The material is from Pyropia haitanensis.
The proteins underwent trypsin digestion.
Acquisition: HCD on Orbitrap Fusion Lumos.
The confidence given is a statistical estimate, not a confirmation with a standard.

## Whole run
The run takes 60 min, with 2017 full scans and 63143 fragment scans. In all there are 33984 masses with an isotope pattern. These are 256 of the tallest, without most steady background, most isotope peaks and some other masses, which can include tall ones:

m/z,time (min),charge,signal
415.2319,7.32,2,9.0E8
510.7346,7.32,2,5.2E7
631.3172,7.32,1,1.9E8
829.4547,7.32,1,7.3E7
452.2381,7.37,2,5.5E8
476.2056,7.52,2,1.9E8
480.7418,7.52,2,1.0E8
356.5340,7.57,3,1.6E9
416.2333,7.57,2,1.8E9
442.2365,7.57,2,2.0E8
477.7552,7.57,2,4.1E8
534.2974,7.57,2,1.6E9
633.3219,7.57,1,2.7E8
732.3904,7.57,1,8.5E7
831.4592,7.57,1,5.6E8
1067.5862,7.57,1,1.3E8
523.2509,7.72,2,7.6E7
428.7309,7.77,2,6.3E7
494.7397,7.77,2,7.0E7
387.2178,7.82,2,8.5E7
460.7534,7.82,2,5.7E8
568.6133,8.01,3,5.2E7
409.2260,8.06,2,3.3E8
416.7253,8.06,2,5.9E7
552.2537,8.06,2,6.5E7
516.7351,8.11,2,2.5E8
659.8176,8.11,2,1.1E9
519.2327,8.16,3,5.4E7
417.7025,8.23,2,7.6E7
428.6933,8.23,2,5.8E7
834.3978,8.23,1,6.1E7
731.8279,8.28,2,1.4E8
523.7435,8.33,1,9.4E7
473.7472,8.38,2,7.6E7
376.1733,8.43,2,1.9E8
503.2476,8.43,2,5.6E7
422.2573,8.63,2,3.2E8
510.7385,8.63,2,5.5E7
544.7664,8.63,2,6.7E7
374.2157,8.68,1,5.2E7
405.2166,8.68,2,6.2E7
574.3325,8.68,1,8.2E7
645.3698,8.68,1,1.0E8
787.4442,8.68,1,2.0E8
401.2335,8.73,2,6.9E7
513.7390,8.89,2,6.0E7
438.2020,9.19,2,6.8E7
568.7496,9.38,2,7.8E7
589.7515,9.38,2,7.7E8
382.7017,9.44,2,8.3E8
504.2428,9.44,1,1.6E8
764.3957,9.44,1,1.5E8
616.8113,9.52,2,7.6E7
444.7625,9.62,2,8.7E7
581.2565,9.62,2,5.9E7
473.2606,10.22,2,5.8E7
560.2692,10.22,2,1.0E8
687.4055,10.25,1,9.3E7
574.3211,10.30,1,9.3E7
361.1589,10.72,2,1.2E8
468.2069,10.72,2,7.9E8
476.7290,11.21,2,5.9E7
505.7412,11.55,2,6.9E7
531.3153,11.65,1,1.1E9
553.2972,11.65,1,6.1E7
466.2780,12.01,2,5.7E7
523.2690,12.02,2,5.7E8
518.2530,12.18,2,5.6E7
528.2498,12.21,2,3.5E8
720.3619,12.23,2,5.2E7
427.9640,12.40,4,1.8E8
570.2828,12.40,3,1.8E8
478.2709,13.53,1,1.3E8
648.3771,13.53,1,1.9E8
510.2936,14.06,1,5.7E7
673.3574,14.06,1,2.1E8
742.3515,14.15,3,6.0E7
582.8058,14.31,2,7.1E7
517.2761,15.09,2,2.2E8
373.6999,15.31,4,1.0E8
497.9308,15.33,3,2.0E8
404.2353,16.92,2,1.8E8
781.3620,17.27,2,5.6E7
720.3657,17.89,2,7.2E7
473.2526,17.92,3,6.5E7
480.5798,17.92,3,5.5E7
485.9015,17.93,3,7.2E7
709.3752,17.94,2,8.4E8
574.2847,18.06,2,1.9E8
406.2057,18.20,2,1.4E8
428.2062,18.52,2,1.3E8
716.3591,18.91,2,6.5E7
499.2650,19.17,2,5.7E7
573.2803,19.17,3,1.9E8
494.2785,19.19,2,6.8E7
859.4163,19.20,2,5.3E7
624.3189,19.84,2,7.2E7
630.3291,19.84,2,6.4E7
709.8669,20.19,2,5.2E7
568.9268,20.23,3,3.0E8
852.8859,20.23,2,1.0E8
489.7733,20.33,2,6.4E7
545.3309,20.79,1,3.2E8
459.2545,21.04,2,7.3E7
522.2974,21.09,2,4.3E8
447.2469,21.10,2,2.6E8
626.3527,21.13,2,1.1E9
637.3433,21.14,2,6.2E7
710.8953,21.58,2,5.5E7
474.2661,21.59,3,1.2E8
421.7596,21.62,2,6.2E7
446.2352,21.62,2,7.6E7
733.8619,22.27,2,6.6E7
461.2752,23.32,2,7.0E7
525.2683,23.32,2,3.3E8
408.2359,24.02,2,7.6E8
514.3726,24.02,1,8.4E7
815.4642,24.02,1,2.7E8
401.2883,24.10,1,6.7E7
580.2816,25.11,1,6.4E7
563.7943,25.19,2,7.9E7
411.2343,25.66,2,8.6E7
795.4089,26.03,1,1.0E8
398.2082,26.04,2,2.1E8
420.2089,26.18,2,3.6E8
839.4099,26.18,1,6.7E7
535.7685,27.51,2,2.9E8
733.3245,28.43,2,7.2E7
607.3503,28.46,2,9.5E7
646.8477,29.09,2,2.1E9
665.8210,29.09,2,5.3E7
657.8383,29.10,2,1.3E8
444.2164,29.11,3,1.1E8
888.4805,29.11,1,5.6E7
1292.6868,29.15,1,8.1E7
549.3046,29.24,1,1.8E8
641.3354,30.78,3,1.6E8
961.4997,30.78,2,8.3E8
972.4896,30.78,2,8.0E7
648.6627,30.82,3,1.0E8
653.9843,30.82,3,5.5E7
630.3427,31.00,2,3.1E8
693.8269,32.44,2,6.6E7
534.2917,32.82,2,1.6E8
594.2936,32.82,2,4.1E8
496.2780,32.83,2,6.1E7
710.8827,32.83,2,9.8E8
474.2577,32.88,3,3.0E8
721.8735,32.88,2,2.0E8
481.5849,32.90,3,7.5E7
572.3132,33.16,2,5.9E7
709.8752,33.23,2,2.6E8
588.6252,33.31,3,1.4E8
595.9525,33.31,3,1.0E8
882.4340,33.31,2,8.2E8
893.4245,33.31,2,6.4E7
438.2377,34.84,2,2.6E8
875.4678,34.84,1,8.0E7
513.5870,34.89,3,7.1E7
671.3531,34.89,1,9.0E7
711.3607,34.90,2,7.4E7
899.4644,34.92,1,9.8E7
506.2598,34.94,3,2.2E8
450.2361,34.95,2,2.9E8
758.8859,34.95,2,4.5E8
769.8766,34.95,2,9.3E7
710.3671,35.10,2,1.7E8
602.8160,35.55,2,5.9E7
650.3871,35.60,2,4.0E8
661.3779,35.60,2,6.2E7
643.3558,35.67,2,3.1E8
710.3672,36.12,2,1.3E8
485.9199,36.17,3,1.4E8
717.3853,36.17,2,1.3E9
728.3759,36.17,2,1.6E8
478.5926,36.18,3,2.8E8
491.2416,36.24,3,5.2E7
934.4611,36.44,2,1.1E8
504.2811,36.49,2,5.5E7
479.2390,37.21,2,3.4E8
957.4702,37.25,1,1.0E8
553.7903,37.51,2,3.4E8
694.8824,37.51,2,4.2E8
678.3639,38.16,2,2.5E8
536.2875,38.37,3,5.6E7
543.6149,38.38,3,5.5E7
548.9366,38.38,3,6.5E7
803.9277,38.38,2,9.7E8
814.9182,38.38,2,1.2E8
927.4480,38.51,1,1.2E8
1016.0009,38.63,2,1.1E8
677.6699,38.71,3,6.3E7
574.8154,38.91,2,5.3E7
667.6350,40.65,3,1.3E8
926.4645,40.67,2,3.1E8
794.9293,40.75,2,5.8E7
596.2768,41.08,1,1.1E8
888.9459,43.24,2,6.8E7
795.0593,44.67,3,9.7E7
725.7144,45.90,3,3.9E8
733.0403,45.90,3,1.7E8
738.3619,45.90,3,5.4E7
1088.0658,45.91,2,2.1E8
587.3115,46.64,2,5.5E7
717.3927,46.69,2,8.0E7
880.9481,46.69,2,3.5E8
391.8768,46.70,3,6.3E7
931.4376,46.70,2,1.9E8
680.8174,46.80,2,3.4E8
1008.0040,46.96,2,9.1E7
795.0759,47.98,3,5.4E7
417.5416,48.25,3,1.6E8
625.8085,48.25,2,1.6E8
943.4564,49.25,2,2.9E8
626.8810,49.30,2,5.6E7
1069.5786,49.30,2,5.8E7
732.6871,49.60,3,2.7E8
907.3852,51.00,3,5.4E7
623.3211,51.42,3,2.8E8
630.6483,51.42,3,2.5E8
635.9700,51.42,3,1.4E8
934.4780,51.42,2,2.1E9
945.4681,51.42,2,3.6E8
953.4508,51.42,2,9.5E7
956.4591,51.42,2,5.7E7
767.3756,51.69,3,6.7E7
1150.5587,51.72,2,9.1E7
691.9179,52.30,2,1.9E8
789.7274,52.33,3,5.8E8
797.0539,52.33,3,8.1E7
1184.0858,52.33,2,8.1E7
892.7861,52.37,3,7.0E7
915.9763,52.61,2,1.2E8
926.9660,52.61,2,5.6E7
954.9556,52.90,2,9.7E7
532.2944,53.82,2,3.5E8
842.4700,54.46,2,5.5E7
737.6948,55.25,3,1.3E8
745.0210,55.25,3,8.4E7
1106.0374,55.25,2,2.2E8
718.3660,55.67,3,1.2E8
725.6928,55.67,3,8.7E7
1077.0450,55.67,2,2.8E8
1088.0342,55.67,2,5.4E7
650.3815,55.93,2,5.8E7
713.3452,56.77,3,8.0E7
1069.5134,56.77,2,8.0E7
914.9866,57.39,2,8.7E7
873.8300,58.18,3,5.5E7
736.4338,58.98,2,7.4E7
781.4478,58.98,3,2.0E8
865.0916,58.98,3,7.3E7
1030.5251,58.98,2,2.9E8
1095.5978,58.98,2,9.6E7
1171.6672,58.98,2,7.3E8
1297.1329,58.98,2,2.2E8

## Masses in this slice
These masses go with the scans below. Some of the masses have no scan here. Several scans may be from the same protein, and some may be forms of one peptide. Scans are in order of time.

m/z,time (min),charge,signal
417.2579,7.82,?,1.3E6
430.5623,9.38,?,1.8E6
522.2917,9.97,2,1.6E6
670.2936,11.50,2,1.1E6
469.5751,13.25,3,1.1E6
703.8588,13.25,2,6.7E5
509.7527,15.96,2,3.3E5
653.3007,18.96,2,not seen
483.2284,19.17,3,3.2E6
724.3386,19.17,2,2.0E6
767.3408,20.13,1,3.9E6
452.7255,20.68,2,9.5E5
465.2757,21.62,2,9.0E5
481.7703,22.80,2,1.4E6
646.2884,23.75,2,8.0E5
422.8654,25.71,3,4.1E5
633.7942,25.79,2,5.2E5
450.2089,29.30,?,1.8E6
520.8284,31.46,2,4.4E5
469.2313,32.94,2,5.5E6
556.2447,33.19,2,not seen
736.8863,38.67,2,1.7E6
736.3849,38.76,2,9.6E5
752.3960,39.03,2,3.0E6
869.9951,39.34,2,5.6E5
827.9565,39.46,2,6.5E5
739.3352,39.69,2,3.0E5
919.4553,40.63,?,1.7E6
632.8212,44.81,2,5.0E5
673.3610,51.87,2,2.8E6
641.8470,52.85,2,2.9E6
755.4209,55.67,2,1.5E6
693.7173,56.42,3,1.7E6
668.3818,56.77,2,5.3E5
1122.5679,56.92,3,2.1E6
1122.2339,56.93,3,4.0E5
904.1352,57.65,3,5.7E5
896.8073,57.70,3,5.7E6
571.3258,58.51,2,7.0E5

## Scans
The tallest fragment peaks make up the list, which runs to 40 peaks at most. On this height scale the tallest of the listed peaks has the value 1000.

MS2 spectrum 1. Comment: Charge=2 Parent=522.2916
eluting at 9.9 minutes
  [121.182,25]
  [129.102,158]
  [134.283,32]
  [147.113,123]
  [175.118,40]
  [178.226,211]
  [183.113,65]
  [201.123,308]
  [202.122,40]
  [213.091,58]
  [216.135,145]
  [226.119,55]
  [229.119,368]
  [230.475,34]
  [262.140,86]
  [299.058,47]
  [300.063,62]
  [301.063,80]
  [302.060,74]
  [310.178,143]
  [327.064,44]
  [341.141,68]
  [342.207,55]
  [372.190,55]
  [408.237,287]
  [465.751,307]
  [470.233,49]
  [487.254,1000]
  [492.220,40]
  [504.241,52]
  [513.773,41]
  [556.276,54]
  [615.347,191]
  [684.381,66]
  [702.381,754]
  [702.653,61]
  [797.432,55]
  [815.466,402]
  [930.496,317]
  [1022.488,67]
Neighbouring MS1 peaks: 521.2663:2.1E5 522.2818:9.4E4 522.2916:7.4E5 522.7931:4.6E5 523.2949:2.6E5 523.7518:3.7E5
Fragment matches: 147.113 y1 +K, 262.140 y2 +D, 487.254 y4 +PQ, 615.347 y5 +K, 702.381 y6 +S, 815.466 y7 +I, 408.237 y7++, 930.496 y8 +D, 465.751 y8++, 229.119 b2 +LD, 342.207 b3 +I, 129.102 y1-H2O, 372.190 y3-H2O, 470.233 y4-NH3, 684.381 y6-H2O, 201.123 a2, 513.773 parent-NH3++, 216.135 SK internal, 226.119 PQ internal
Leading candidate: LDISKPQDK
Match confidence: 99%
Source protein: Uncharacterized protein (I4F81_001533, A0ACC3BLS6, Pyropia yezoensis)

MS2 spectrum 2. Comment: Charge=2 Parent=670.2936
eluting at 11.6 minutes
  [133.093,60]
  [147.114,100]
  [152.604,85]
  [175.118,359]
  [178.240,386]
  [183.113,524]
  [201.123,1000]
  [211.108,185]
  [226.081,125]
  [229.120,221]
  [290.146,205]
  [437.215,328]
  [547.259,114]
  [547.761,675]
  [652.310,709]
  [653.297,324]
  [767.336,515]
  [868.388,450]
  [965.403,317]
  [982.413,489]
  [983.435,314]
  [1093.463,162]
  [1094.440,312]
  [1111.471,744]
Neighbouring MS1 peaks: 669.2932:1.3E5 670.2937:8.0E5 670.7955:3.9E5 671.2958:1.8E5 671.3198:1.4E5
Fragment matches: 175.118 y1 +R, 290.146 y2 +D, 437.215 y3 +F, 652.310 y5 +SQ, 767.336 y6 +D, 868.388 y7 +T, 982.413 y8 +N, 1111.471 y9 +E, 229.120 b2 +EV, 547.259 y4-H2O, 965.403 y8-NH3, 1093.463 y9-H2O, 1094.440 y9-NH3, 211.108 b2-H2O, 201.123 a2
Leading candidate: EVENTDSQFDR
Match confidence: 99%
Source protein: Uncharacterized protein (I4F81_008884, A0ACC3C8U4, Pyropia yezoensis)

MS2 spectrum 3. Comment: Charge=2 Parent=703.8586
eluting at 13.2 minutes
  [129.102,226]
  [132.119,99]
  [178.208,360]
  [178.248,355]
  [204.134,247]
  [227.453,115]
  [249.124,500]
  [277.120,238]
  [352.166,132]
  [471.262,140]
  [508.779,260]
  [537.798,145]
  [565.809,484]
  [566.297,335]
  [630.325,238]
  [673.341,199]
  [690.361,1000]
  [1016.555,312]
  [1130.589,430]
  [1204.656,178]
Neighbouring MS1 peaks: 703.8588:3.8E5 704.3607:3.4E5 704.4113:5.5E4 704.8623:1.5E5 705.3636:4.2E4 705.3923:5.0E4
Fragment matches: 204.134 y2 +GK, 690.361 y6, 1016.555 y9 +PTK, 508.779 y9++, 1130.589 y11 +GG, 565.809 y11++, 630.325 y12++ +E, 277.120 b2 +FE, 129.102 y1-H2O, 673.341 y6-NH3, 249.124 a2
Leading candidate: FEGGPTKPFNQGK
Match confidence: 90%
Source protein: Uncharacterized protein (I4F81_001533, A0ACC3BLS6, Pyropia yezoensis)

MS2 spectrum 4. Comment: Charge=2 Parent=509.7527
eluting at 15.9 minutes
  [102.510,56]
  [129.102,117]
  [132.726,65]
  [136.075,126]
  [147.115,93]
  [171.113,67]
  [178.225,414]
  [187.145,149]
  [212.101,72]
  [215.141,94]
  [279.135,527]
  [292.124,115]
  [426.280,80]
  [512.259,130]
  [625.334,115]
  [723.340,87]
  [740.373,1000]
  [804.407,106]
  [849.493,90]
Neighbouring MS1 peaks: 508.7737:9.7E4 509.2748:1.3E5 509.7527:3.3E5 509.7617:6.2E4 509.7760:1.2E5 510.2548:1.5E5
Fragment matches: 279.135 y2 +PY, 512.259 b5, 625.334 b6 +I, 740.373 b7 +D, 723.340 b7-NH3, 136.075 imm. Y
Leading candidate: RPGSNIDPY
Match confidence: 70%
Source protein: Uncharacterized protein (I4F81_011422, A0ACC3CG87, Pyropia yezoensis), if the peptide is right

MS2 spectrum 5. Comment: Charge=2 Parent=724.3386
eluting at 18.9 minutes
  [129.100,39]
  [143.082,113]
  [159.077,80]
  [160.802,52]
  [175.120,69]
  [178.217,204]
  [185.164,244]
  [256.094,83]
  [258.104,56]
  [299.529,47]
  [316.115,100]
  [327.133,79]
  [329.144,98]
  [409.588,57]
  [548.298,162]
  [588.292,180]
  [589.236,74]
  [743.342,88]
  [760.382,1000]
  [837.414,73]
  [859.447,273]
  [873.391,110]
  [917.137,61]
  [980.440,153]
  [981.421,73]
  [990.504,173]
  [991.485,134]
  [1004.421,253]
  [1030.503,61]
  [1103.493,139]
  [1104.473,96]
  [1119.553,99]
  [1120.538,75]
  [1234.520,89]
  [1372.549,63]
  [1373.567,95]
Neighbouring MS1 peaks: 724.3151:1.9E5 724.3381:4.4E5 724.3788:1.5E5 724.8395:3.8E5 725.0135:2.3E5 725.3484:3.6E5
Fragment matches: 175.120 y1 +R, 548.298 y4 +MNK, 760.382 y6 +PD, 859.447 y7 +V, 990.504 y8 +M, 143.082 b2 +AA, 329.144 b4 +AD, 589.236 b6 +EM, 743.342 y6-NH3, 316.115 ADE internal
Leading candidate: AAADEMVPDMNKR
Match confidence: 99%
Source protein: Uncharacterized protein (I4F81_000658, A0ACC3BJB2, Pyropia yezoensis)

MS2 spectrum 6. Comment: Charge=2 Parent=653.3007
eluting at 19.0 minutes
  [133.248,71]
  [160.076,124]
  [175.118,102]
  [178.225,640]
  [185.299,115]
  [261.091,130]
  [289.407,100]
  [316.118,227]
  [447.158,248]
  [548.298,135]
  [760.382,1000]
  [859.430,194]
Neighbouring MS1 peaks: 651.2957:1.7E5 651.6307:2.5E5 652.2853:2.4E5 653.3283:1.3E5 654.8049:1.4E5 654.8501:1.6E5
Compared with scan 5, this peptide measures about 142.08 Da lighter. The peaks in common include that scan's y1, y4, y6 and y7. Shifted by that mass: that scan's b6 to 447.158 (b4 here).
Fragment matches: 175.118 y1 +R, 548.298 y4 +MNK, 760.382 y6 +PD, 859.430 y7 +V, 316.118 b3 +ADE, 447.158 b4 +M, 261.091 EM internal
Leading candidate: ADEMVPDMNKR
Match confidence: 99%
Source protein: Uncharacterized protein (I4F81_000658, A0ACC3BJB2, Pyropia yezoensis)

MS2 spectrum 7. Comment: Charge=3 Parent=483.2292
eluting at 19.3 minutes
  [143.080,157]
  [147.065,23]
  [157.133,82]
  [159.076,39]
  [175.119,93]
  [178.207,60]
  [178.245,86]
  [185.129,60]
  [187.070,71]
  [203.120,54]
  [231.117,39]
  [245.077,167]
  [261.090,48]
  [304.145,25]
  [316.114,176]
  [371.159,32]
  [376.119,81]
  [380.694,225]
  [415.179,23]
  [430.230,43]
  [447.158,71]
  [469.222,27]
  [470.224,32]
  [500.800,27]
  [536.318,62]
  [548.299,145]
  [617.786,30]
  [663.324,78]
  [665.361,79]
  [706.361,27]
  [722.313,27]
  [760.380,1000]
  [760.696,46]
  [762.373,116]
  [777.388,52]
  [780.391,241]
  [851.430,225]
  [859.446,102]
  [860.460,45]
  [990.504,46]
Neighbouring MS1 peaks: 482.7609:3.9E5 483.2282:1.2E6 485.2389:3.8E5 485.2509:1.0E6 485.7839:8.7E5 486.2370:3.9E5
The same neutral mass as scan 5, in a different charge state and at about the same time. The peaks in common include that scan's b2, y1, y4, y6, y7 and y8.
Fragment matches: 175.119 y1 +R, 548.299 y4 +MNK, 663.324 y5 +D, 760.380 y6 +P, 380.694 y6++, 859.446 y7 +V, 430.230 y7++, 990.504 y8 +M, 617.786 y10++ +DE, 143.080 b2 +AA, 159.076 AD-CO internal, 187.070 AD internal, 203.120 MV-CO internal, 231.117 MV internal, 245.077 DE internal, 261.090 EM internal, 316.114 ADE internal, 376.119 DEM internal, 447.158 ADEM internal
Leading candidate: AAADEMVPDMNKR
Match confidence: 99%
Source protein: Uncharacterized protein (I4F81_000658, A0ACC3BJB2, Pyropia yezoensis)

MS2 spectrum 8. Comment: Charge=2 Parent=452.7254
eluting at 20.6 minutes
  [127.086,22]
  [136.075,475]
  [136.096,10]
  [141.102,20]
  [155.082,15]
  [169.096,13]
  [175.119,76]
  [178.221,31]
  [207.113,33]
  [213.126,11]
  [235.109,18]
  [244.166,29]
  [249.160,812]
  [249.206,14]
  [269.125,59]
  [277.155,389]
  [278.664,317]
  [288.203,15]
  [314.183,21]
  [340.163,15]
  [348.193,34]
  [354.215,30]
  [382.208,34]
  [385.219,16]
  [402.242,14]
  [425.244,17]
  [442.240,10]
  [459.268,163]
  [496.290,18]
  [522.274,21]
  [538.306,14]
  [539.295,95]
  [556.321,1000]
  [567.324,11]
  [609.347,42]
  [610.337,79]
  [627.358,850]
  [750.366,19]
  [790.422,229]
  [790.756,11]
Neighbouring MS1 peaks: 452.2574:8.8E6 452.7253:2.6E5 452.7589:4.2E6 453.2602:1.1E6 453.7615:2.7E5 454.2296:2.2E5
Fragment matches: nothing assigned
Leading candidate: none found
Seems to contain ions of: LYAPGNLR [z=2] - 175.119 y1, 277.155 b2, 288.203 y2, 348.193 b3, 459.268 y4, 556.321 y5, 627.358 y6, 790.422 y7

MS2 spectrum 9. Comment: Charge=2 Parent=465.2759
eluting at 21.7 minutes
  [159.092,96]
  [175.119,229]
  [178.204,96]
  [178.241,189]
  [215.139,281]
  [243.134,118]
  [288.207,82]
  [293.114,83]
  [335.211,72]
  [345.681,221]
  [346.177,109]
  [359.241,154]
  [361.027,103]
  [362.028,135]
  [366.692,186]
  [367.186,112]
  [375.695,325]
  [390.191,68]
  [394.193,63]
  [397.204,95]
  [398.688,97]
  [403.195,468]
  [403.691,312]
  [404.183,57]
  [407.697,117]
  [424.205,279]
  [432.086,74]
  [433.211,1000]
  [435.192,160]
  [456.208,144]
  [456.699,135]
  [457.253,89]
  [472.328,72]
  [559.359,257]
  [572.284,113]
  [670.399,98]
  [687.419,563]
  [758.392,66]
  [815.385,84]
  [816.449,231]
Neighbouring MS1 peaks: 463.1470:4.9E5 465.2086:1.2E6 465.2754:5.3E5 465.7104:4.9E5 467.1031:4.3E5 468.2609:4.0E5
Fragment matches: 175.119 y1 +R, 288.207 y2 +L, 359.241 y3 +A, 472.328 y4 +L, 559.359 y5 +S, 687.419 y6 +Q, 816.449 y7 +E, 243.134 b2 +LE, 670.399 y6-NH3, 335.211 y6-H2O++, 215.139 a2
Leading candidate: LEQSLALR
Match confidence: 99%
Source protein: Uncharacterized protein (I4F81_008329, A0ACC3C7U1, Pyropia yezoensis)

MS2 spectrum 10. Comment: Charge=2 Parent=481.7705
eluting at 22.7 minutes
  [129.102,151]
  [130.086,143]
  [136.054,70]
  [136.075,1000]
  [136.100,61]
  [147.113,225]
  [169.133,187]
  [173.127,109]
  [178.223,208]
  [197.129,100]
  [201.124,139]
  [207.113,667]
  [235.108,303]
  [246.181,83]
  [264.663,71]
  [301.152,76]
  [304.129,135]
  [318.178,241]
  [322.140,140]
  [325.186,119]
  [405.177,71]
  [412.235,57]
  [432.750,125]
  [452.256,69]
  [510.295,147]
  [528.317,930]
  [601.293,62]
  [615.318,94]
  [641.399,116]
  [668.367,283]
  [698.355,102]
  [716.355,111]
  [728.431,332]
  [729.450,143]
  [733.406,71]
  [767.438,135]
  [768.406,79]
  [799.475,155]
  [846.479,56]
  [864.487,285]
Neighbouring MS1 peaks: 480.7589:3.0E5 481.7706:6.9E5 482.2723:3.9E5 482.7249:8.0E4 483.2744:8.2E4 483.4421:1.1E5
Fragment matches: 147.113 y1 +K, 318.178 y3 +NG, 528.317 y5 +PL, 264.663 y5++, 641.399 y6 +L, 728.431 y7 +S, 799.475 y8 +A, 235.108 b2 +YA, 322.140 b3 +S, 129.102 y1-H2O, 130.086 y1-NH3, 301.152 y3-NH3, 304.129 b3-H2O, 207.113 a2, 173.127 SL-CO internal, 201.124 SL internal, 325.186 PLN internal, 136.075 imm. Y
Leading candidate: YASLPLNGK
Match confidence: 99%
Source protein: Uncharacterized protein (I4F81_011422, A0ACC3CG87, Pyropia yezoensis)

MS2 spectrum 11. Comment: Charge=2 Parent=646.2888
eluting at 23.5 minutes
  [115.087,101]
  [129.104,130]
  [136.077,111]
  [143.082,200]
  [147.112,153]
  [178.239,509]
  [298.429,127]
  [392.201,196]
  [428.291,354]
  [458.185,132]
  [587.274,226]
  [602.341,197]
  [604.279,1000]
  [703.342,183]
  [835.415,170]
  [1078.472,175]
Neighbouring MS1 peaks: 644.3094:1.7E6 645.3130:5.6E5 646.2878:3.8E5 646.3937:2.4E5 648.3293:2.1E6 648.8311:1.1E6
Against scan 5, the neutral mass is about 156.10 Da lighter. The peaks in common include that scan's b2. Moved by the same mass: scan 5's y4 to 392.201 (y3 here), y6 to 604.279 (y5 here), y7 to 703.342 (y6 here).
Fragment matches: 147.112 y1 +K, 392.201 y3 +MN, 604.279 y5 +PD, 703.342 y6 +V, 1078.472 y9 +DEM, 143.082 b2 +AA, 458.185 b5 +ADE, 129.104 y1-H2O, 115.087 a2
Leading candidate: AAADEMVPDMNK
Match confidence: 99%
Source protein: Uncharacterized protein (I4F81_000658, A0ACC3BJB2, Pyropia yezoensis)

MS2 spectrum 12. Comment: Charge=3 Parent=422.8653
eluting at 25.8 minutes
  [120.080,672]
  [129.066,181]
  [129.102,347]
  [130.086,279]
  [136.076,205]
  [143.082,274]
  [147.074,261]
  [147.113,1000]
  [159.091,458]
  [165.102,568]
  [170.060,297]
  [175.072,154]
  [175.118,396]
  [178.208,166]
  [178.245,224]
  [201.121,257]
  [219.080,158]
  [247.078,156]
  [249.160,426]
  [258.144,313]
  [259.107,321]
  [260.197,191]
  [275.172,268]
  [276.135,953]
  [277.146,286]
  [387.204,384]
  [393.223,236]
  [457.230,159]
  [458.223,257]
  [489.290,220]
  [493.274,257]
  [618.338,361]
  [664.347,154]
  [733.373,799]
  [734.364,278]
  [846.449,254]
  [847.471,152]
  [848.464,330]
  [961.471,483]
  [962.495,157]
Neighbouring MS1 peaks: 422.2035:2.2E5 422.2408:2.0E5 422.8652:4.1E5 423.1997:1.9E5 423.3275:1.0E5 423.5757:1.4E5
Fragment matches: 175.118 y1 +R, 489.290 y3 +WK, 618.338 y4 +E, 733.373 y5 +D, 846.449 y6 +L, 961.471 y7 +D, 175.072 b2 +SS, 147.074 a2, 159.091 imm. W
Leading candidate: SSMDLDEWKR
Match confidence: 99%
Source protein: Uncharacterized protein (I4F81_001533, A0ACC3BLS6, Pyropia yezoensis)

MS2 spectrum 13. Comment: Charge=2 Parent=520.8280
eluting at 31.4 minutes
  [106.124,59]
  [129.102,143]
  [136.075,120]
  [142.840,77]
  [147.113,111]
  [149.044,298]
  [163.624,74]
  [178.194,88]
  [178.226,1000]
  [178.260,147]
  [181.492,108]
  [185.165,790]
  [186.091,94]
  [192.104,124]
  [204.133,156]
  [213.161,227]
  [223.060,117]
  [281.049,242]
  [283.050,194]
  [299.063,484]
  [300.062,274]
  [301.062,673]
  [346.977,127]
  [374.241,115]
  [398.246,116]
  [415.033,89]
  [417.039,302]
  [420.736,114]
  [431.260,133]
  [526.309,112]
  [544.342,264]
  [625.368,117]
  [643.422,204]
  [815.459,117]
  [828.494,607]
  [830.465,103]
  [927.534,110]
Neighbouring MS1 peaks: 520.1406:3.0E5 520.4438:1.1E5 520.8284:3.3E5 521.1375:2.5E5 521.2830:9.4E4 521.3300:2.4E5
Fragment matches: 147.113 y1 +K, 204.133 y2 +G, 374.241 y4 +AV, 431.260 y5 +G, 544.342 y6 +L, 643.422 y7 +V, 828.494 y9 +GQ, 213.161 b2 +LV, 398.246 b4 +GQ, 129.102 y1-H2O, 185.165 a2
Leading candidate: LVGQVLGAVGK
Match confidence: 99%
Source protein: Uncharacterized protein (I4F81_005199, A0ACC3BY51, Pyropia yezoensis)

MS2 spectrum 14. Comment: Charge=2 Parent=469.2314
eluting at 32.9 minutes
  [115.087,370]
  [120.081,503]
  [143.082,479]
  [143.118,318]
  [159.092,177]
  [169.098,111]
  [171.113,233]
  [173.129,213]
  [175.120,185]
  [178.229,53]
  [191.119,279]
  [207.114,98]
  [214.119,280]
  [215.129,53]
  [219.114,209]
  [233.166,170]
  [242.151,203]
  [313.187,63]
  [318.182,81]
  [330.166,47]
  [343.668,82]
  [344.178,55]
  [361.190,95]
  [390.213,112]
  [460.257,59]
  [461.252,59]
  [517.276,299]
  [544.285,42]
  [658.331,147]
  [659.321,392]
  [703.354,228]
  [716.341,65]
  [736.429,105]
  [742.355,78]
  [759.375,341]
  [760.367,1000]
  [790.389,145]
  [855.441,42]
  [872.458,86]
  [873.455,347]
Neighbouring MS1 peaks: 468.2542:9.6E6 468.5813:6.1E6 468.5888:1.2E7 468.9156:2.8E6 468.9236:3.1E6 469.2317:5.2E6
Fragment matches: 175.120 y1 +R, 361.190 y3 +AD, 460.257 y4 +V, 517.276 y5 +G, 703.354 y6 +W, 790.389 y7 +S, 343.668 y6-NH3++, 207.114 a2, 120.081 imm. F, 159.092 imm. W
Leading candidate: FSWGVADR
Match confidence: 95%
Source protein: Uncharacterized protein (I4F81_011422, A0ACC3CG87, Pyropia yezoensis)

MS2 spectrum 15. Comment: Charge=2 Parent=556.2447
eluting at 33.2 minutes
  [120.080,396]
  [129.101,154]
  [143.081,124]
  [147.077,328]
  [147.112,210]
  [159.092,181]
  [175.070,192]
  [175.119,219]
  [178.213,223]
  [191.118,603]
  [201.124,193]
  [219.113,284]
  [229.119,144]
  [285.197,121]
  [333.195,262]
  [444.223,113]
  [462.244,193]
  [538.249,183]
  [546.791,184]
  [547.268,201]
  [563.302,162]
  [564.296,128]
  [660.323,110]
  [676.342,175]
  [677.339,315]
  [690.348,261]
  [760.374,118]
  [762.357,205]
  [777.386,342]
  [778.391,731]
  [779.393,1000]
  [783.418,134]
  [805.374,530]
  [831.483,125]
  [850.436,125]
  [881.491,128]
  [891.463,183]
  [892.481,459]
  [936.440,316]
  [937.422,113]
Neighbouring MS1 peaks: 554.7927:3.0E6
Fragment matches: 147.112 y1 +K, 333.195 y2 +W, 462.244 y3 +E, 690.348 y5 +LD, 805.374 y6 +D, 175.070 b2 +SS, 129.101 y1-H2O, 444.223 y3-H2O, 147.077 a2, 159.092 imm. W
Leading candidate: SSMDLDEWK as its M+1 isotope
Match confidence: 99%
Source protein: Uncharacterized protein (I4F81_001533, A0ACC3BLS6, Pyropia yezoensis)

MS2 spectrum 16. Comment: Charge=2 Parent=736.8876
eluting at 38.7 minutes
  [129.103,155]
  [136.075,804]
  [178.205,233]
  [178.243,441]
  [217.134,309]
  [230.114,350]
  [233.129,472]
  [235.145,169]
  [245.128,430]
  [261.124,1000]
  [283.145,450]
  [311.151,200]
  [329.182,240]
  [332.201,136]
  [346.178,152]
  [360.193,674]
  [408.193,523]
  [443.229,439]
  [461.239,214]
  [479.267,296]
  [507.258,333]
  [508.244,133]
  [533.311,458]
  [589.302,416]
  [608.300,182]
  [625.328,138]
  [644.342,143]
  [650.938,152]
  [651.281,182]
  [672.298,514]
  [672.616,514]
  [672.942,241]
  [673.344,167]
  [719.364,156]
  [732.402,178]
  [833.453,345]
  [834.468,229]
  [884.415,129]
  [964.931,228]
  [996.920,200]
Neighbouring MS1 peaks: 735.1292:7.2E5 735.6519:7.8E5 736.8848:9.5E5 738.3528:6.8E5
Fragment matches: 533.311 y5, 732.402 y7 +AQ, 833.453 y8 +T, 129.103 y1-H2O, 644.342 y6-NH3, 283.145 a2, 136.075 imm. Y
Leading candidate: YFNTLTAQPAFAK as its M+1 isotope
Match confidence: 75%
Source protein: Uncharacterized protein (I4F81_001533, A0ACC3BLS6, Pyropia yezoensis), if the peptide is right

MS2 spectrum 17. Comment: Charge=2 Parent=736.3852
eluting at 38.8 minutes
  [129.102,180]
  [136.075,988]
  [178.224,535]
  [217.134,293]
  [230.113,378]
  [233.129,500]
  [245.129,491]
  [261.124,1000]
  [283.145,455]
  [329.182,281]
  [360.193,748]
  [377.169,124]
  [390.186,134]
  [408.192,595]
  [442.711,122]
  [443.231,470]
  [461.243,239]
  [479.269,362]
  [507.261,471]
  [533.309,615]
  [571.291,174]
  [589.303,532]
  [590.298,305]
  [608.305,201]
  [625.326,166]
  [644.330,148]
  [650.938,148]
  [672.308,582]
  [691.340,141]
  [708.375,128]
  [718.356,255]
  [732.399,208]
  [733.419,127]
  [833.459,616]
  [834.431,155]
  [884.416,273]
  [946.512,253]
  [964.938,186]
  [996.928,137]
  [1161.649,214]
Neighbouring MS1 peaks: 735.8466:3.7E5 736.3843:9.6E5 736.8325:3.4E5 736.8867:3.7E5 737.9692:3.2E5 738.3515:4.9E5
Fragment matches: 533.309 y5, 732.399 y7 +AQ, 833.459 y8 +T, 1161.649 y11 +NTL, 129.102 y1-H2O, 644.330 y6-NH3, 283.145 a2, 329.182 NTL internal, 136.075 imm. Y
Leading candidate: YFNTLTAQPAFAK
Match confidence: 75%
Source protein: Uncharacterized protein (I4F81_001533, A0ACC3BLS6, Pyropia yezoensis), if the peptide is right

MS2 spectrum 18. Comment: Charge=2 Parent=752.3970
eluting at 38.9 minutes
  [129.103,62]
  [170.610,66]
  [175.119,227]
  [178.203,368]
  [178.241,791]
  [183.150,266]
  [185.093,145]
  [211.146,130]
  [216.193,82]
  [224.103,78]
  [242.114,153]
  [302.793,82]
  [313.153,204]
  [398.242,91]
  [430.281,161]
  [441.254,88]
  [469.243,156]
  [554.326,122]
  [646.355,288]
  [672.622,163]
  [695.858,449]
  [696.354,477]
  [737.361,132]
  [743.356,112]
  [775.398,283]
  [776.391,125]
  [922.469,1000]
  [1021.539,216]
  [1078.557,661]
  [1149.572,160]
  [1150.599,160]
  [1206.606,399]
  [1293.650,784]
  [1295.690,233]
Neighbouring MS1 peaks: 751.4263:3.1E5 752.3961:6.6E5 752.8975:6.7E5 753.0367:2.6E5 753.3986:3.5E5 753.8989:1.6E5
Fragment matches: 175.119 y1 +R, 430.281 y4 +AIA, 646.355 y6 +SE, 775.398 y7 +E, 922.469 y8 +F, 1021.539 y9 +V, 1078.557 y10 +G, 1206.606 y12 +GA, 1293.650 y13 +S, 695.858 y14++ +P, 211.146 b2 +LP, 183.150 a2, 185.093 PS internal, 224.103 PSG-H2O internal, 242.114 PSG internal, 313.153 PSGA internal, 469.243 PSGAGV internal, 696.354 y14++ iso1
Leading candidate: LPSGAGVFESEAIAR
Match confidence: 99%
Source protein: Uncharacterized protein (I4F81_001533, A0ACC3BLS6, Pyropia yezoensis)

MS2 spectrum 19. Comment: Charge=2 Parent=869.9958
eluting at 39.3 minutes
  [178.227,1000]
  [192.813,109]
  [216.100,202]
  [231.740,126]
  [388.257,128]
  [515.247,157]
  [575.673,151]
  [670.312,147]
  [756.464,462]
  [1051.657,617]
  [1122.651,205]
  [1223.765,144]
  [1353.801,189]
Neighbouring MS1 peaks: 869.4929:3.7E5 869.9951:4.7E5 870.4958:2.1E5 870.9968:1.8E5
Fragment matches: 388.257 y3 +QLK, 756.464 y7, 1051.657 y10 +PVV, 216.100 b2 +NT, 515.247 b5 +VAE, 670.312 b7-NH3
Leading candidate: NTVAETAPVVPISAQLK as its M+1 isotope
Match confidence: 90%
Source protein: Uncharacterized protein (I4F81_005199, A0ACC3BY51, Pyropia yezoensis)

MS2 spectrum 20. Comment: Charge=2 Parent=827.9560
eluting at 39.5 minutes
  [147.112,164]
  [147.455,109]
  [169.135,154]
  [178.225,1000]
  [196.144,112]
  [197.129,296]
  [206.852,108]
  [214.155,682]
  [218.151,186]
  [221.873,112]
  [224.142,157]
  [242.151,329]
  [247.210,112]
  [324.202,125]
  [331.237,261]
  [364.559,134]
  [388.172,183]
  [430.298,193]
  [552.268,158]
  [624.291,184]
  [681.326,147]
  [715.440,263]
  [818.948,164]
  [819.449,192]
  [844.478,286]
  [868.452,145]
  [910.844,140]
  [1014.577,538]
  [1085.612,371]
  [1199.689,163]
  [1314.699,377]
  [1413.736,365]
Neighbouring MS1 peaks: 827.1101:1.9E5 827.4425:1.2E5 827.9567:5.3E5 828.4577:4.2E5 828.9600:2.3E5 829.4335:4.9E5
Fragment matches: 147.112 y1 +K, 218.151 y2 +A, 331.237 y3 +L, 430.298 y4 +V, 715.440 y7 +GEV, 844.478 y8 +E, 1014.577 y10 +GL, 1085.612 y11 +A, 1314.699 y13 +DN, 1413.736 y14 +V, 242.151 b2 +QI, 224.142 b2-H2O, 552.268 b5-H2O, 624.291 b6-NH3, 681.326 b7-NH3, 214.155 a2, 818.948 parent-H2O++, 819.449 parent-NH3++
Leading candidate: QIVDNAGLEGEVVLAK
Match confidence: 99%
Source protein: Uncharacterized protein (I4F81_008884, A0ACC3C8U4, Pyropia yezoensis)

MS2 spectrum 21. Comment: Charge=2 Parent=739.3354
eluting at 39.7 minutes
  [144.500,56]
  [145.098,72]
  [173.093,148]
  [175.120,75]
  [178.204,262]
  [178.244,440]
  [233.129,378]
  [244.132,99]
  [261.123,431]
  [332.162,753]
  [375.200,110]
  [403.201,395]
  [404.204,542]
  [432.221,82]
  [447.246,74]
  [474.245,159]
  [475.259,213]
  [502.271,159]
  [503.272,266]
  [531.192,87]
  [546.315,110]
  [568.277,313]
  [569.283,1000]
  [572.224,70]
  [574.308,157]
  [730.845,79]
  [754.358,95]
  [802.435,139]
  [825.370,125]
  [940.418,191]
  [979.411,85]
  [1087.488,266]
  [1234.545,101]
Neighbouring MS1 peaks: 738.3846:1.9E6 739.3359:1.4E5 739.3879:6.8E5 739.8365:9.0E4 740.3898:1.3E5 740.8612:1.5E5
Fragment matches: 175.120 y1 +R, 825.370 y7, 940.418 y8 +D, 1234.545 y10 +FF, 173.093 b2 +TA, 244.132 b3 +A, 1087.488 b10, 145.098 a2
Leading candidate: TAAFFDAYEAESR
Match confidence: 90%
Source protein: Uncharacterized protein (I4F81_012894, A0ACC3CJL3, Pyropia yezoensis)

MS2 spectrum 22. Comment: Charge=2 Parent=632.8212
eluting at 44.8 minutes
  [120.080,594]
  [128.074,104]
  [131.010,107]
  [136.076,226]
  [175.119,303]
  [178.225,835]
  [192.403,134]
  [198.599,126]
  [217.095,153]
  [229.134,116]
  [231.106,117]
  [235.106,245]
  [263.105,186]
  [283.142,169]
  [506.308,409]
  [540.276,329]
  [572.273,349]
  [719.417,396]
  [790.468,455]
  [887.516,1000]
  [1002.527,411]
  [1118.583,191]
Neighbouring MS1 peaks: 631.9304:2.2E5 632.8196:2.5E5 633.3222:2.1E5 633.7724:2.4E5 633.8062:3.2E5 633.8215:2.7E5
Fragment matches: 175.119 y1 +R, 506.308 y4 +AFL, 719.417 y6 +NV, 790.468 y7 +A, 887.516 y8 +P, 1002.527 y9 +D, 263.105 b2 +FD, 235.106 a2, 283.142 PAN internal, 120.080 imm. F
Leading candidate: FDDPANVAFLR
Match confidence: 99%
Source protein: Uncharacterized protein (I4F81_001533, A0ACC3BLS6, Pyropia yezoensis)

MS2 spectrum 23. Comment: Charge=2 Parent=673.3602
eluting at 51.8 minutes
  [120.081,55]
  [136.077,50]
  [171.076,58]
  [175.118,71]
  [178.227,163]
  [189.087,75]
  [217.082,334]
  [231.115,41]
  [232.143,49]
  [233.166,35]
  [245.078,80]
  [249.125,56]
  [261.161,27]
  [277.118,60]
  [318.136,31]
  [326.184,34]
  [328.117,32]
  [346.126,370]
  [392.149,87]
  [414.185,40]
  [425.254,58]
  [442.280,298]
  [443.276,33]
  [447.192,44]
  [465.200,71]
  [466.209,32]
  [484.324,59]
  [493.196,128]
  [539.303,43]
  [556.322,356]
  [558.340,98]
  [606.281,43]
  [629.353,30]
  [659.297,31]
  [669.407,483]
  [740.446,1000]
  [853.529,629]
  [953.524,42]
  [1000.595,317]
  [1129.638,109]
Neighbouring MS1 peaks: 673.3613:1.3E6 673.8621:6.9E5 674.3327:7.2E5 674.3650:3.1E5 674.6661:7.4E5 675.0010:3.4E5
Fragment matches: 175.118 y1 +R, 232.143 y2 +G, 442.280 y4 +PL, 556.322 y5 +N, 669.407 y6 +L, 740.446 y7 +A, 853.529 y8 +L, 1000.595 y9 +F, 1129.638 y10 +E, 217.082 b2 +TD, 346.126 b3 +E, 493.196 b4 +F, 606.281 b5 +L, 425.254 y4-NH3, 539.303 y5-NH3, 328.117 b3-H2O, 189.087 a2, 318.136 a3, 465.200 a4, 233.166 FL-CO internal, 245.078 DE internal, 249.125 EF-CO internal, 261.161 FL internal, 277.118 EF internal, 392.149 DEF internal, 120.081 imm. F
Leading candidate: TDEFLALNPLGR
Match confidence: 99%
Source protein: Uncharacterized protein (I4F81_001533, A0ACC3BLS6, Pyropia yezoensis)

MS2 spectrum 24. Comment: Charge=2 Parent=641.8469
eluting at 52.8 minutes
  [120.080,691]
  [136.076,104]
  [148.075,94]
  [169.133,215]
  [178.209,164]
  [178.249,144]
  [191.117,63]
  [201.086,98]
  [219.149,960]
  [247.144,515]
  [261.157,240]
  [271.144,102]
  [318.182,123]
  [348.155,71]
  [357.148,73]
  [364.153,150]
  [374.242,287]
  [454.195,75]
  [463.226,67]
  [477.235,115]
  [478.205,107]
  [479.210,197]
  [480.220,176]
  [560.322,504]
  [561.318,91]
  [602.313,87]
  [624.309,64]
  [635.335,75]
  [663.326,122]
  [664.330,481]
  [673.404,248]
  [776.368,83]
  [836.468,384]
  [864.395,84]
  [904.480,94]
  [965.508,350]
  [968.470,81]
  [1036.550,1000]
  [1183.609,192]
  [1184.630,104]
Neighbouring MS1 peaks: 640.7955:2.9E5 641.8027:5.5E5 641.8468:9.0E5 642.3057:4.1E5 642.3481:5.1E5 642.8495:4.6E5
Fragment matches: 261.157 y3 +GGK, 374.242 y4 +L, 560.322 y5 +W, 673.404 y6 +I, 836.468 y7 +Y, 965.508 y8 +E, 1036.550 y9 +A, 1183.609 y10 +F, 247.144 b2 +VF, 318.182 b3 +A, 219.149 a2, 201.086 AE internal, 348.155 FAE internal, 364.153 AEY internal, 477.235 AEYI internal, 120.080 imm. F, 136.076 imm. Y
Leading candidate: VFAEYIWLGGK
Match confidence: 99%
Source protein: Uncharacterized protein (I4F81_011422, A0ACC3CG87, Pyropia yezoensis)

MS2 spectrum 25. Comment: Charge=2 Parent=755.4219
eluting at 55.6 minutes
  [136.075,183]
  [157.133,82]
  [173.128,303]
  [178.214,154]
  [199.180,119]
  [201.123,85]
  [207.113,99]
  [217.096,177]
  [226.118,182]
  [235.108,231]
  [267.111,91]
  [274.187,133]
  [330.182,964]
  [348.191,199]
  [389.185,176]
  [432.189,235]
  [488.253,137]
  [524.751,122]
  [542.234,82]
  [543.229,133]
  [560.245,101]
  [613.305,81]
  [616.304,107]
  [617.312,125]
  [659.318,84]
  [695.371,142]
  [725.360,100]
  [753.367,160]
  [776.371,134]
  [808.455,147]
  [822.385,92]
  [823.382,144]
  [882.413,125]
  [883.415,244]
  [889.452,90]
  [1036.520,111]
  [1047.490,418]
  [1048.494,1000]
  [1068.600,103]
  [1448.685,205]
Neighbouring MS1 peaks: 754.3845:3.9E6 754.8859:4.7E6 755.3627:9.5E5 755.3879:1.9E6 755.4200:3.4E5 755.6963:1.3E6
Fragment matches: 695.371 y7, 348.191 y7++, 808.455 y8 +I, 1068.600 y10 +FI, 157.133 a2, 136.075 imm. Y
Leading candidate: AIQEFIIGAVSAYK
Match confidence: 50%
Source protein: Uncharacterized protein (I4F81_008329, A0ACC3C7U1, Pyropia yezoensis), if the peptide is right

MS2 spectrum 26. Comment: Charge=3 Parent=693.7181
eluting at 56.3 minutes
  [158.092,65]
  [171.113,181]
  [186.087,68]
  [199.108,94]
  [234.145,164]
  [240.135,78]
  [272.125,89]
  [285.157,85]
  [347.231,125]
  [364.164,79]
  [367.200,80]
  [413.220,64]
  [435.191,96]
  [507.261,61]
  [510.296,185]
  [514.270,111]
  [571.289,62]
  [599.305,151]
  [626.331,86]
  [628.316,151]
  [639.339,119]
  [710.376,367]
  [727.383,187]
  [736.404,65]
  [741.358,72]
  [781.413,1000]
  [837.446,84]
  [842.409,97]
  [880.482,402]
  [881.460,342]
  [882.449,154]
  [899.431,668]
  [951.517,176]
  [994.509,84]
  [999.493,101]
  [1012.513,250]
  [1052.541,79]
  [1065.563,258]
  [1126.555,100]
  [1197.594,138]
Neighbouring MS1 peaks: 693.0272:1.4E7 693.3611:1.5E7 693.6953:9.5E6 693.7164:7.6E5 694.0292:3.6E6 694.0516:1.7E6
Fragment matches: 736.404 y6, 837.446 y7 +T, 1052.541 y9 +SQ, 158.092 y1-NH3, 710.376 y13-NH3++
Leading candidate: VLTTLDSALLSQTYLVGER
Match confidence: 60%
Source protein: Uncharacterized protein (I4F81_001533, A0ACC3BLS6, Pyropia yezoensis), if the peptide is right
Further peaks fit a co-eluting peptide: TPPAFGGIDGVNAVAAEYLSK [z=3] - 199.108 b2, 234.145 y2, 347.231 y3, 367.200 b4, 510.296 y4, 514.270 b5, 571.289 b6, 639.339 y5, 781.413 y7, 880.482 y8, 951.517 y9, 1012.513 b11, 1065.563 y10, 1126.555 b12, 1197.594 b13

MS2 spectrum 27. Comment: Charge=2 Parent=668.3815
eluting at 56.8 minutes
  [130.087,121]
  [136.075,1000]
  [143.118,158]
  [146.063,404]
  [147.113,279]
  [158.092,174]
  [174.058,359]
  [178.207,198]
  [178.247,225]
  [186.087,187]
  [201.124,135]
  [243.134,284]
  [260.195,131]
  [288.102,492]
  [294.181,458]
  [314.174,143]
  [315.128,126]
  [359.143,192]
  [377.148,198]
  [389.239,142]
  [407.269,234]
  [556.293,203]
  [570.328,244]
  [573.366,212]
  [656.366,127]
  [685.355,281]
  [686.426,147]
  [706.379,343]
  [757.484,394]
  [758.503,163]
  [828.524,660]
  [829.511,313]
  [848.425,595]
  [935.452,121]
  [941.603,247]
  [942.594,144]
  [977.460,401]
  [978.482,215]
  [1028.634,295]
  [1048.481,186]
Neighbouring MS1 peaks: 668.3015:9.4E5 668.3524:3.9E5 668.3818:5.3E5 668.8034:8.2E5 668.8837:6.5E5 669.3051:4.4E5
Fragment matches: 147.113 y1 +K, 260.195 y2 +L, 389.239 y3 +E, 573.366 y5 +AL, 757.484 y7 +AL, 828.524 y8 +A, 941.603 y9 +L, 1028.634 y10 +S, 130.087 y1-NH3, 377.148 b4-H2O, 314.174 ALE internal, 136.075 imm. Y
Leading candidate: SGYSLAALALELK
Match confidence: 99%
Source protein: Uncharacterized protein (I4F81_008329, A0ACC3C7U1, Pyropia yezoensis)

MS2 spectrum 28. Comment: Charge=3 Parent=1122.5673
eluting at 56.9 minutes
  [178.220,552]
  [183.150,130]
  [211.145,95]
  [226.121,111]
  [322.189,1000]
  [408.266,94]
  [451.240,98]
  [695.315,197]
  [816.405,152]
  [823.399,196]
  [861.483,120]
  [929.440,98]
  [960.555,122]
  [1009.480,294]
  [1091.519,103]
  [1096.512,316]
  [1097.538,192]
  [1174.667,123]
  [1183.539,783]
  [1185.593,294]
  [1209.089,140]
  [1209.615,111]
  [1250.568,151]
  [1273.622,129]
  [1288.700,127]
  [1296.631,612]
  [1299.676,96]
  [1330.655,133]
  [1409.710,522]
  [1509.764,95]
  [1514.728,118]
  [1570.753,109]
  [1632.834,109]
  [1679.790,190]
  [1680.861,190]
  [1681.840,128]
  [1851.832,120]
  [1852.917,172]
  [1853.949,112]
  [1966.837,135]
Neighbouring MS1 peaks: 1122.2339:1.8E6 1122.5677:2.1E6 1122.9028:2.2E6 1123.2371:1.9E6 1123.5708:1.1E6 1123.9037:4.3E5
Fragment matches: 322.189 y2 +FR, 823.399 y6, 1009.480 y7 +W, 1096.512 y8 +S, 1183.539 y9 +S, 1296.631 y10 +L, 1409.710 y11 +L, 226.121 b3 +GPA, 183.150 PL-CO internal, 211.145 PL internal
Leading candidate: GPAPLSLALEHVNVDGDGNVLLSSWKEEDFR as its M+1 isotope
Match confidence: 55%
Alternative assignments: GPAPLSLALEHVN(deam)VDGDGNVLLSSWKEEDFR (15%); GPAPLSLALEHVNVDGDGN(deam)VLLSSWKEEDFR (10%)
Source protein: Uncharacterized protein (I4F81_000658, A0ACC3BJB2, Pyropia yezoensis), if the peptide is right

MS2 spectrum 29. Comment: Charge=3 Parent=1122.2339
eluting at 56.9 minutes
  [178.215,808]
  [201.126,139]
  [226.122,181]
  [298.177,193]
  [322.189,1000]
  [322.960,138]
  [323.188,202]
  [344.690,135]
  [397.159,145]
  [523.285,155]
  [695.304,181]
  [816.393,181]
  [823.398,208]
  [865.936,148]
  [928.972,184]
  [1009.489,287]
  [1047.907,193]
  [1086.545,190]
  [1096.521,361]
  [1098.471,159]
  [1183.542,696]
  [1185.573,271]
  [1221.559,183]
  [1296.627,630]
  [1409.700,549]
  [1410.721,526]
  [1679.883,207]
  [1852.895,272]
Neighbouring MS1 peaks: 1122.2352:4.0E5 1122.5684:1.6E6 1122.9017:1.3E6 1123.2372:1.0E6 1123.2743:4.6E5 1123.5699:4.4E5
Fragment matches: 322.189 y2 +FR, 695.304 y5 +EED, 823.398 y6 +K, 1009.489 y7 +W, 1096.521 y8 +S, 1183.542 y9 +S, 1296.627 y10 +L, 1409.700 y11 +L, 226.122 b3 +GPA, 523.285 b6 +PLS, 928.972 b19++, 201.126 LS internal, 298.177 PLS internal
Leading candidate: GPAPLSLALEHVNVDGDGNVLLSSWKEEDFR
Match confidence: 90%
Source protein: Uncharacterized protein (I4F81_000658, A0ACC3BJB2, Pyropia yezoensis)

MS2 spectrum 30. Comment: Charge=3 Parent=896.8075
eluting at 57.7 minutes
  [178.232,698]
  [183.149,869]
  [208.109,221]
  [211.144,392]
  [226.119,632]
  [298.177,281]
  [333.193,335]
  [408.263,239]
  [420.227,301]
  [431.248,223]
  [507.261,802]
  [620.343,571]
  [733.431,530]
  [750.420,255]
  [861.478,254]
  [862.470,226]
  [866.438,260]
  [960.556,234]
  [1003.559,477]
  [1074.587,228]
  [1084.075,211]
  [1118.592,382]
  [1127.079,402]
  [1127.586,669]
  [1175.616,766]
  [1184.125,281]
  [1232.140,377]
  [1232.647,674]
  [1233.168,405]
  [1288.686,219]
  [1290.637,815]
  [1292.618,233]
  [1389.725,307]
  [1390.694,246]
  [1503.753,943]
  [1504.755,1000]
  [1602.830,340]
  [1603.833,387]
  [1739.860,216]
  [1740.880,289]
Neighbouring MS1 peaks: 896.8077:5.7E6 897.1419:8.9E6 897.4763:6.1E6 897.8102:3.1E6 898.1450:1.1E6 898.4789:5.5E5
Compared with scan 29, this peptide measures about 676.28 Da lighter. The peaks in common include that scan's b3. Shifted by that mass: scan 29's y9 to 507.261 (y4 here), y10 to 620.343 (y5 here), y11 to 733.431 (y6 here).
Fragment matches: 333.193 y2 +WK, 420.227 y3 +S, 507.261 y4 +S, 620.343 y5 +L, 733.431 y6 +L, 1003.559 y9 +GNV, 1118.592 y10 +D, 1175.616 y11 +G, 1290.637 y12 +D, 1389.725 y13 +V, 1503.753 y14 +N, 1602.830 y15 +V, 1739.860 y16 +H, 1127.079 y21++, 1232.140 y23++ +PL, 226.119 b3 +GPA, 208.109 b3-H2O, 183.149 PL-CO internal, 211.144 PL internal, 298.177 PLS internal, 1127.586 y21++ iso1, 1232.647 y23++ iso1, 1504.755 y14 iso1, 1603.833 y15 iso1
Leading candidate: GPAPLSLALEHVNVDGDGNVLLSSWK
Match confidence: 99%
Source protein: Uncharacterized protein (I4F81_000658, A0ACC3BJB2, Pyropia yezoensis)

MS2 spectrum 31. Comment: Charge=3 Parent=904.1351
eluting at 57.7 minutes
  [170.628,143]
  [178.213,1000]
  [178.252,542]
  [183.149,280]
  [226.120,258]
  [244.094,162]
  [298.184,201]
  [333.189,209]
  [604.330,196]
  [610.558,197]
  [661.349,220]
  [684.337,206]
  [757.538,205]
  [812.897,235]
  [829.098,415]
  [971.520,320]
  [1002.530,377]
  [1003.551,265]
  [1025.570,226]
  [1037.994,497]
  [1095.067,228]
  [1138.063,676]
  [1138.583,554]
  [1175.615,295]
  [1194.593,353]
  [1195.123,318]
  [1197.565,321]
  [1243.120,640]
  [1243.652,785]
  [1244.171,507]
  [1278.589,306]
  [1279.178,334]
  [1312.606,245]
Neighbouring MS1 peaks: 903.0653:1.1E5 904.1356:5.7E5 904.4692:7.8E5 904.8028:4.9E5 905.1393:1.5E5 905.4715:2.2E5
Fragment matches: 333.189 y2 +WK, 1003.551 y9, 1175.615 y11 +GD, 1037.994 y19++, 1138.063 y21++ +SL, 1194.593 y22++ +L, 1243.120 y23++ +P, 226.120 b3 +GPA, 971.520 b10, 604.330 b12++ +HV, 661.349 b13++ +N
Leading candidate: GPAPLSLALEHVNVDGDGNVLLSSWK with a sodium ion in place of a proton (+21.982 Da) (unlocalised)
Match confidence: 40%
Source protein: Uncharacterized protein (I4F81_000658, A0ACC3BJB2, Pyropia yezoensis), if the peptide is right

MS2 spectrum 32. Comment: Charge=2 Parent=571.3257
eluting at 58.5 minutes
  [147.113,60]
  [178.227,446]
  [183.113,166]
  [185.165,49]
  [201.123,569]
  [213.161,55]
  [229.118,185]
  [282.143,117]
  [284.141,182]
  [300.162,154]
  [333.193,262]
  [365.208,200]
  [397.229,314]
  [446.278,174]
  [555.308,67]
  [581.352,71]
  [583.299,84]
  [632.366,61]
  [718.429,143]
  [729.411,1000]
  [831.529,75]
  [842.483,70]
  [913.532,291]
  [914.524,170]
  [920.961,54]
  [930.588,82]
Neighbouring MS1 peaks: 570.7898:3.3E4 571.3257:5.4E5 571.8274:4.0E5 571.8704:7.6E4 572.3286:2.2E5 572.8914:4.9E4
Fragment matches: 147.113 y1 +K, 333.193 y2 +W, 446.278 y3 +L, 729.411 y5 +PW, 365.208 y5++, 913.532 y7 +AL, 229.118 b2 +EV, 282.143 b3-H2O, 201.123 a2, 284.141 PW internal
Leading candidate: EVALPWLWK
Match confidence: 99%
Source protein: Uncharacterized protein (I4F81_001533, A0ACC3BLS6, Pyropia yezoensis)

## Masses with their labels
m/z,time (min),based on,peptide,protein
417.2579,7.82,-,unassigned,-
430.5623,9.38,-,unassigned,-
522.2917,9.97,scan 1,LDISKPQDK,Uncharacterized protein (A0ACC3BLS6)
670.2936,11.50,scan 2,EVENTDSQFDR,Uncharacterized protein (A0ACC3C8U4)
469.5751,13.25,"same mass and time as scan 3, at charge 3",FEGGPTKPFNQGK,Uncharacterized protein (A0ACC3BLS6)
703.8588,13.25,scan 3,FEGGPTKPFNQGK,Uncharacterized protein (A0ACC3BLS6)
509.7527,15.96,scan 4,RPGSNIDPY (uncertain),"Uncharacterized protein (A0ACC3CG87), if the peptide is right"
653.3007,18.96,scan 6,ADEMVPDMNKR,Uncharacterized protein (A0ACC3BJB2)
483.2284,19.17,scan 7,AAADEMVPDMNKR,Uncharacterized protein (A0ACC3BJB2)
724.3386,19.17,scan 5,AAADEMVPDMNKR,Uncharacterized protein (A0ACC3BJB2)
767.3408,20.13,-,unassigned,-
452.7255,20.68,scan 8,unassigned,-
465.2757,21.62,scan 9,LEQSLALR,Uncharacterized protein (A0ACC3C7U1)
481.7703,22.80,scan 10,YASLPLNGK,Uncharacterized protein (A0ACC3CG87)
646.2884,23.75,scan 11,AAADEMVPDMNK,Uncharacterized protein (A0ACC3BJB2)
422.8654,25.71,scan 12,SSMDLDEWKR,Uncharacterized protein (A0ACC3BLS6)
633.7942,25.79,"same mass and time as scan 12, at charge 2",SSMDLDEWKR,Uncharacterized protein (A0ACC3BLS6)
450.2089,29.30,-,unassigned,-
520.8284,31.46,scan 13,LVGQVLGAVGK,Uncharacterized protein (A0ACC3BY51)
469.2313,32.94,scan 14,FSWGVADR,Uncharacterized protein (A0ACC3CG87)
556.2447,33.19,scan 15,SSMDLDEWK as its M+1 isotope,Uncharacterized protein (A0ACC3BLS6)
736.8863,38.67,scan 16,YFNTLTAQPAFAK as its M+1 isotope (uncertain),"Uncharacterized protein (A0ACC3BLS6), if the peptide is right"
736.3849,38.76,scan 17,YFNTLTAQPAFAK (uncertain),"Uncharacterized protein (A0ACC3BLS6), if the peptide is right"
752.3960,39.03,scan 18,LPSGAGVFESEAIAR,Uncharacterized protein (A0ACC3BLS6)
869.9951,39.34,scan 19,NTVAETAPVVPISAQLK as its M+1 isotope,Uncharacterized protein (A0ACC3BY51)
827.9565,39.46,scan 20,QIVDNAGLEGEVVLAK,Uncharacterized protein (A0ACC3C8U4)
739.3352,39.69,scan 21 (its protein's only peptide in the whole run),TAAFFDAYEAESR,Uncharacterized protein (A0ACC3CJL3) (rests on one peptide)
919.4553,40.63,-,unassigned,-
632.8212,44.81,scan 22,FDDPANVAFLR,Uncharacterized protein (A0ACC3BLS6)
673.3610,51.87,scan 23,TDEFLALNPLGR,Uncharacterized protein (A0ACC3BLS6)
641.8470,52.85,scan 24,VFAEYIWLGGK,Uncharacterized protein (A0ACC3CG87)
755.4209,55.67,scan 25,AIQEFIIGAVSAYK (only a guess),"Uncharacterized protein (A0ACC3C7U1), if the peptide is right"
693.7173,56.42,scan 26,VLTTLDSALLSQTYLVGER (uncertain),"Uncharacterized protein (A0ACC3BLS6), if the peptide is right"
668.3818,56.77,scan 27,SGYSLAALALELK,Uncharacterized protein (A0ACC3C7U1)
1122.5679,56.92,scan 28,GPAPLSLALEHVNVDGDGNVLLSSWKEEDFR as its M+1 isotope (uncertain),"Uncharacterized protein (A0ACC3BJB2), if the peptide is right"
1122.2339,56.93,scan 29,GPAPLSLALEHVNVDGDGNVLLSSWKEEDFR,Uncharacterized protein (A0ACC3BJB2)
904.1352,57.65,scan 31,GPAPLSLALEHVNVDGDGNVLLSSWK with a sodium ion in place of a proton (+21.982 Da) (unlocalised) (only a guess),"Uncharacterized protein (A0ACC3BJB2), if the peptide is right"
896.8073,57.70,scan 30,GPAPLSLALEHVNVDGDGNVLLSSWK,Uncharacterized protein (A0ACC3BJB2)
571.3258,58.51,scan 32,EVALPWLWK,Uncharacterized protein (A0ACC3BLS6)

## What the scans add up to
- Scans 1, 3, 12, 15, 18, 22, 23 and 32: 8 peptides of Uncharacterized protein (I4F81_001533, A0ACC3BLS6, Pyropia yezoensis). These scans cover residues 281-291, 505-516, 522-536, 721-730, 739-747, 839-847 and 860-872 of its 875 residues. Scans 16, 17 and 26 may belong here too.
- Scans 2 and 20: 2 peptides of Uncharacterized protein (I4F81_008884, A0ACC3C8U4, Pyropia yezoensis). These scans cover residues 409-419 and 511-526 of its 602 residues.
- Scans 5, 6, 7, 11, 29 and 30: 5 peptides of Uncharacterized protein (I4F81_000658, A0ACC3BJB2, Pyropia yezoensis). These scans cover residues 129-141 and 266-296 of its 305 residues. Scans 28 and 31 may belong here too.
- Scans 9 and 27: 2 peptides of Uncharacterized protein (I4F81_008329, A0ACC3C7U1, Pyropia yezoensis). These scans cover residues 134-146 and 268-275 of its 310 residues. Scan 25 may belong here too.
- Scans 10, 14 and 24: 3 peptides of Uncharacterized protein (I4F81_011422, A0ACC3CG87, Pyropia yezoensis). These scans cover residues 61-80 and 366-373 of its 415 residues. Scan 4 may belong here too.
- Scans 13 and 19: 2 peptides of Uncharacterized protein (I4F81_005199, A0ACC3BY51, Pyropia yezoensis). These scans cover residues 205-221 and 345-355 of its 464 residues.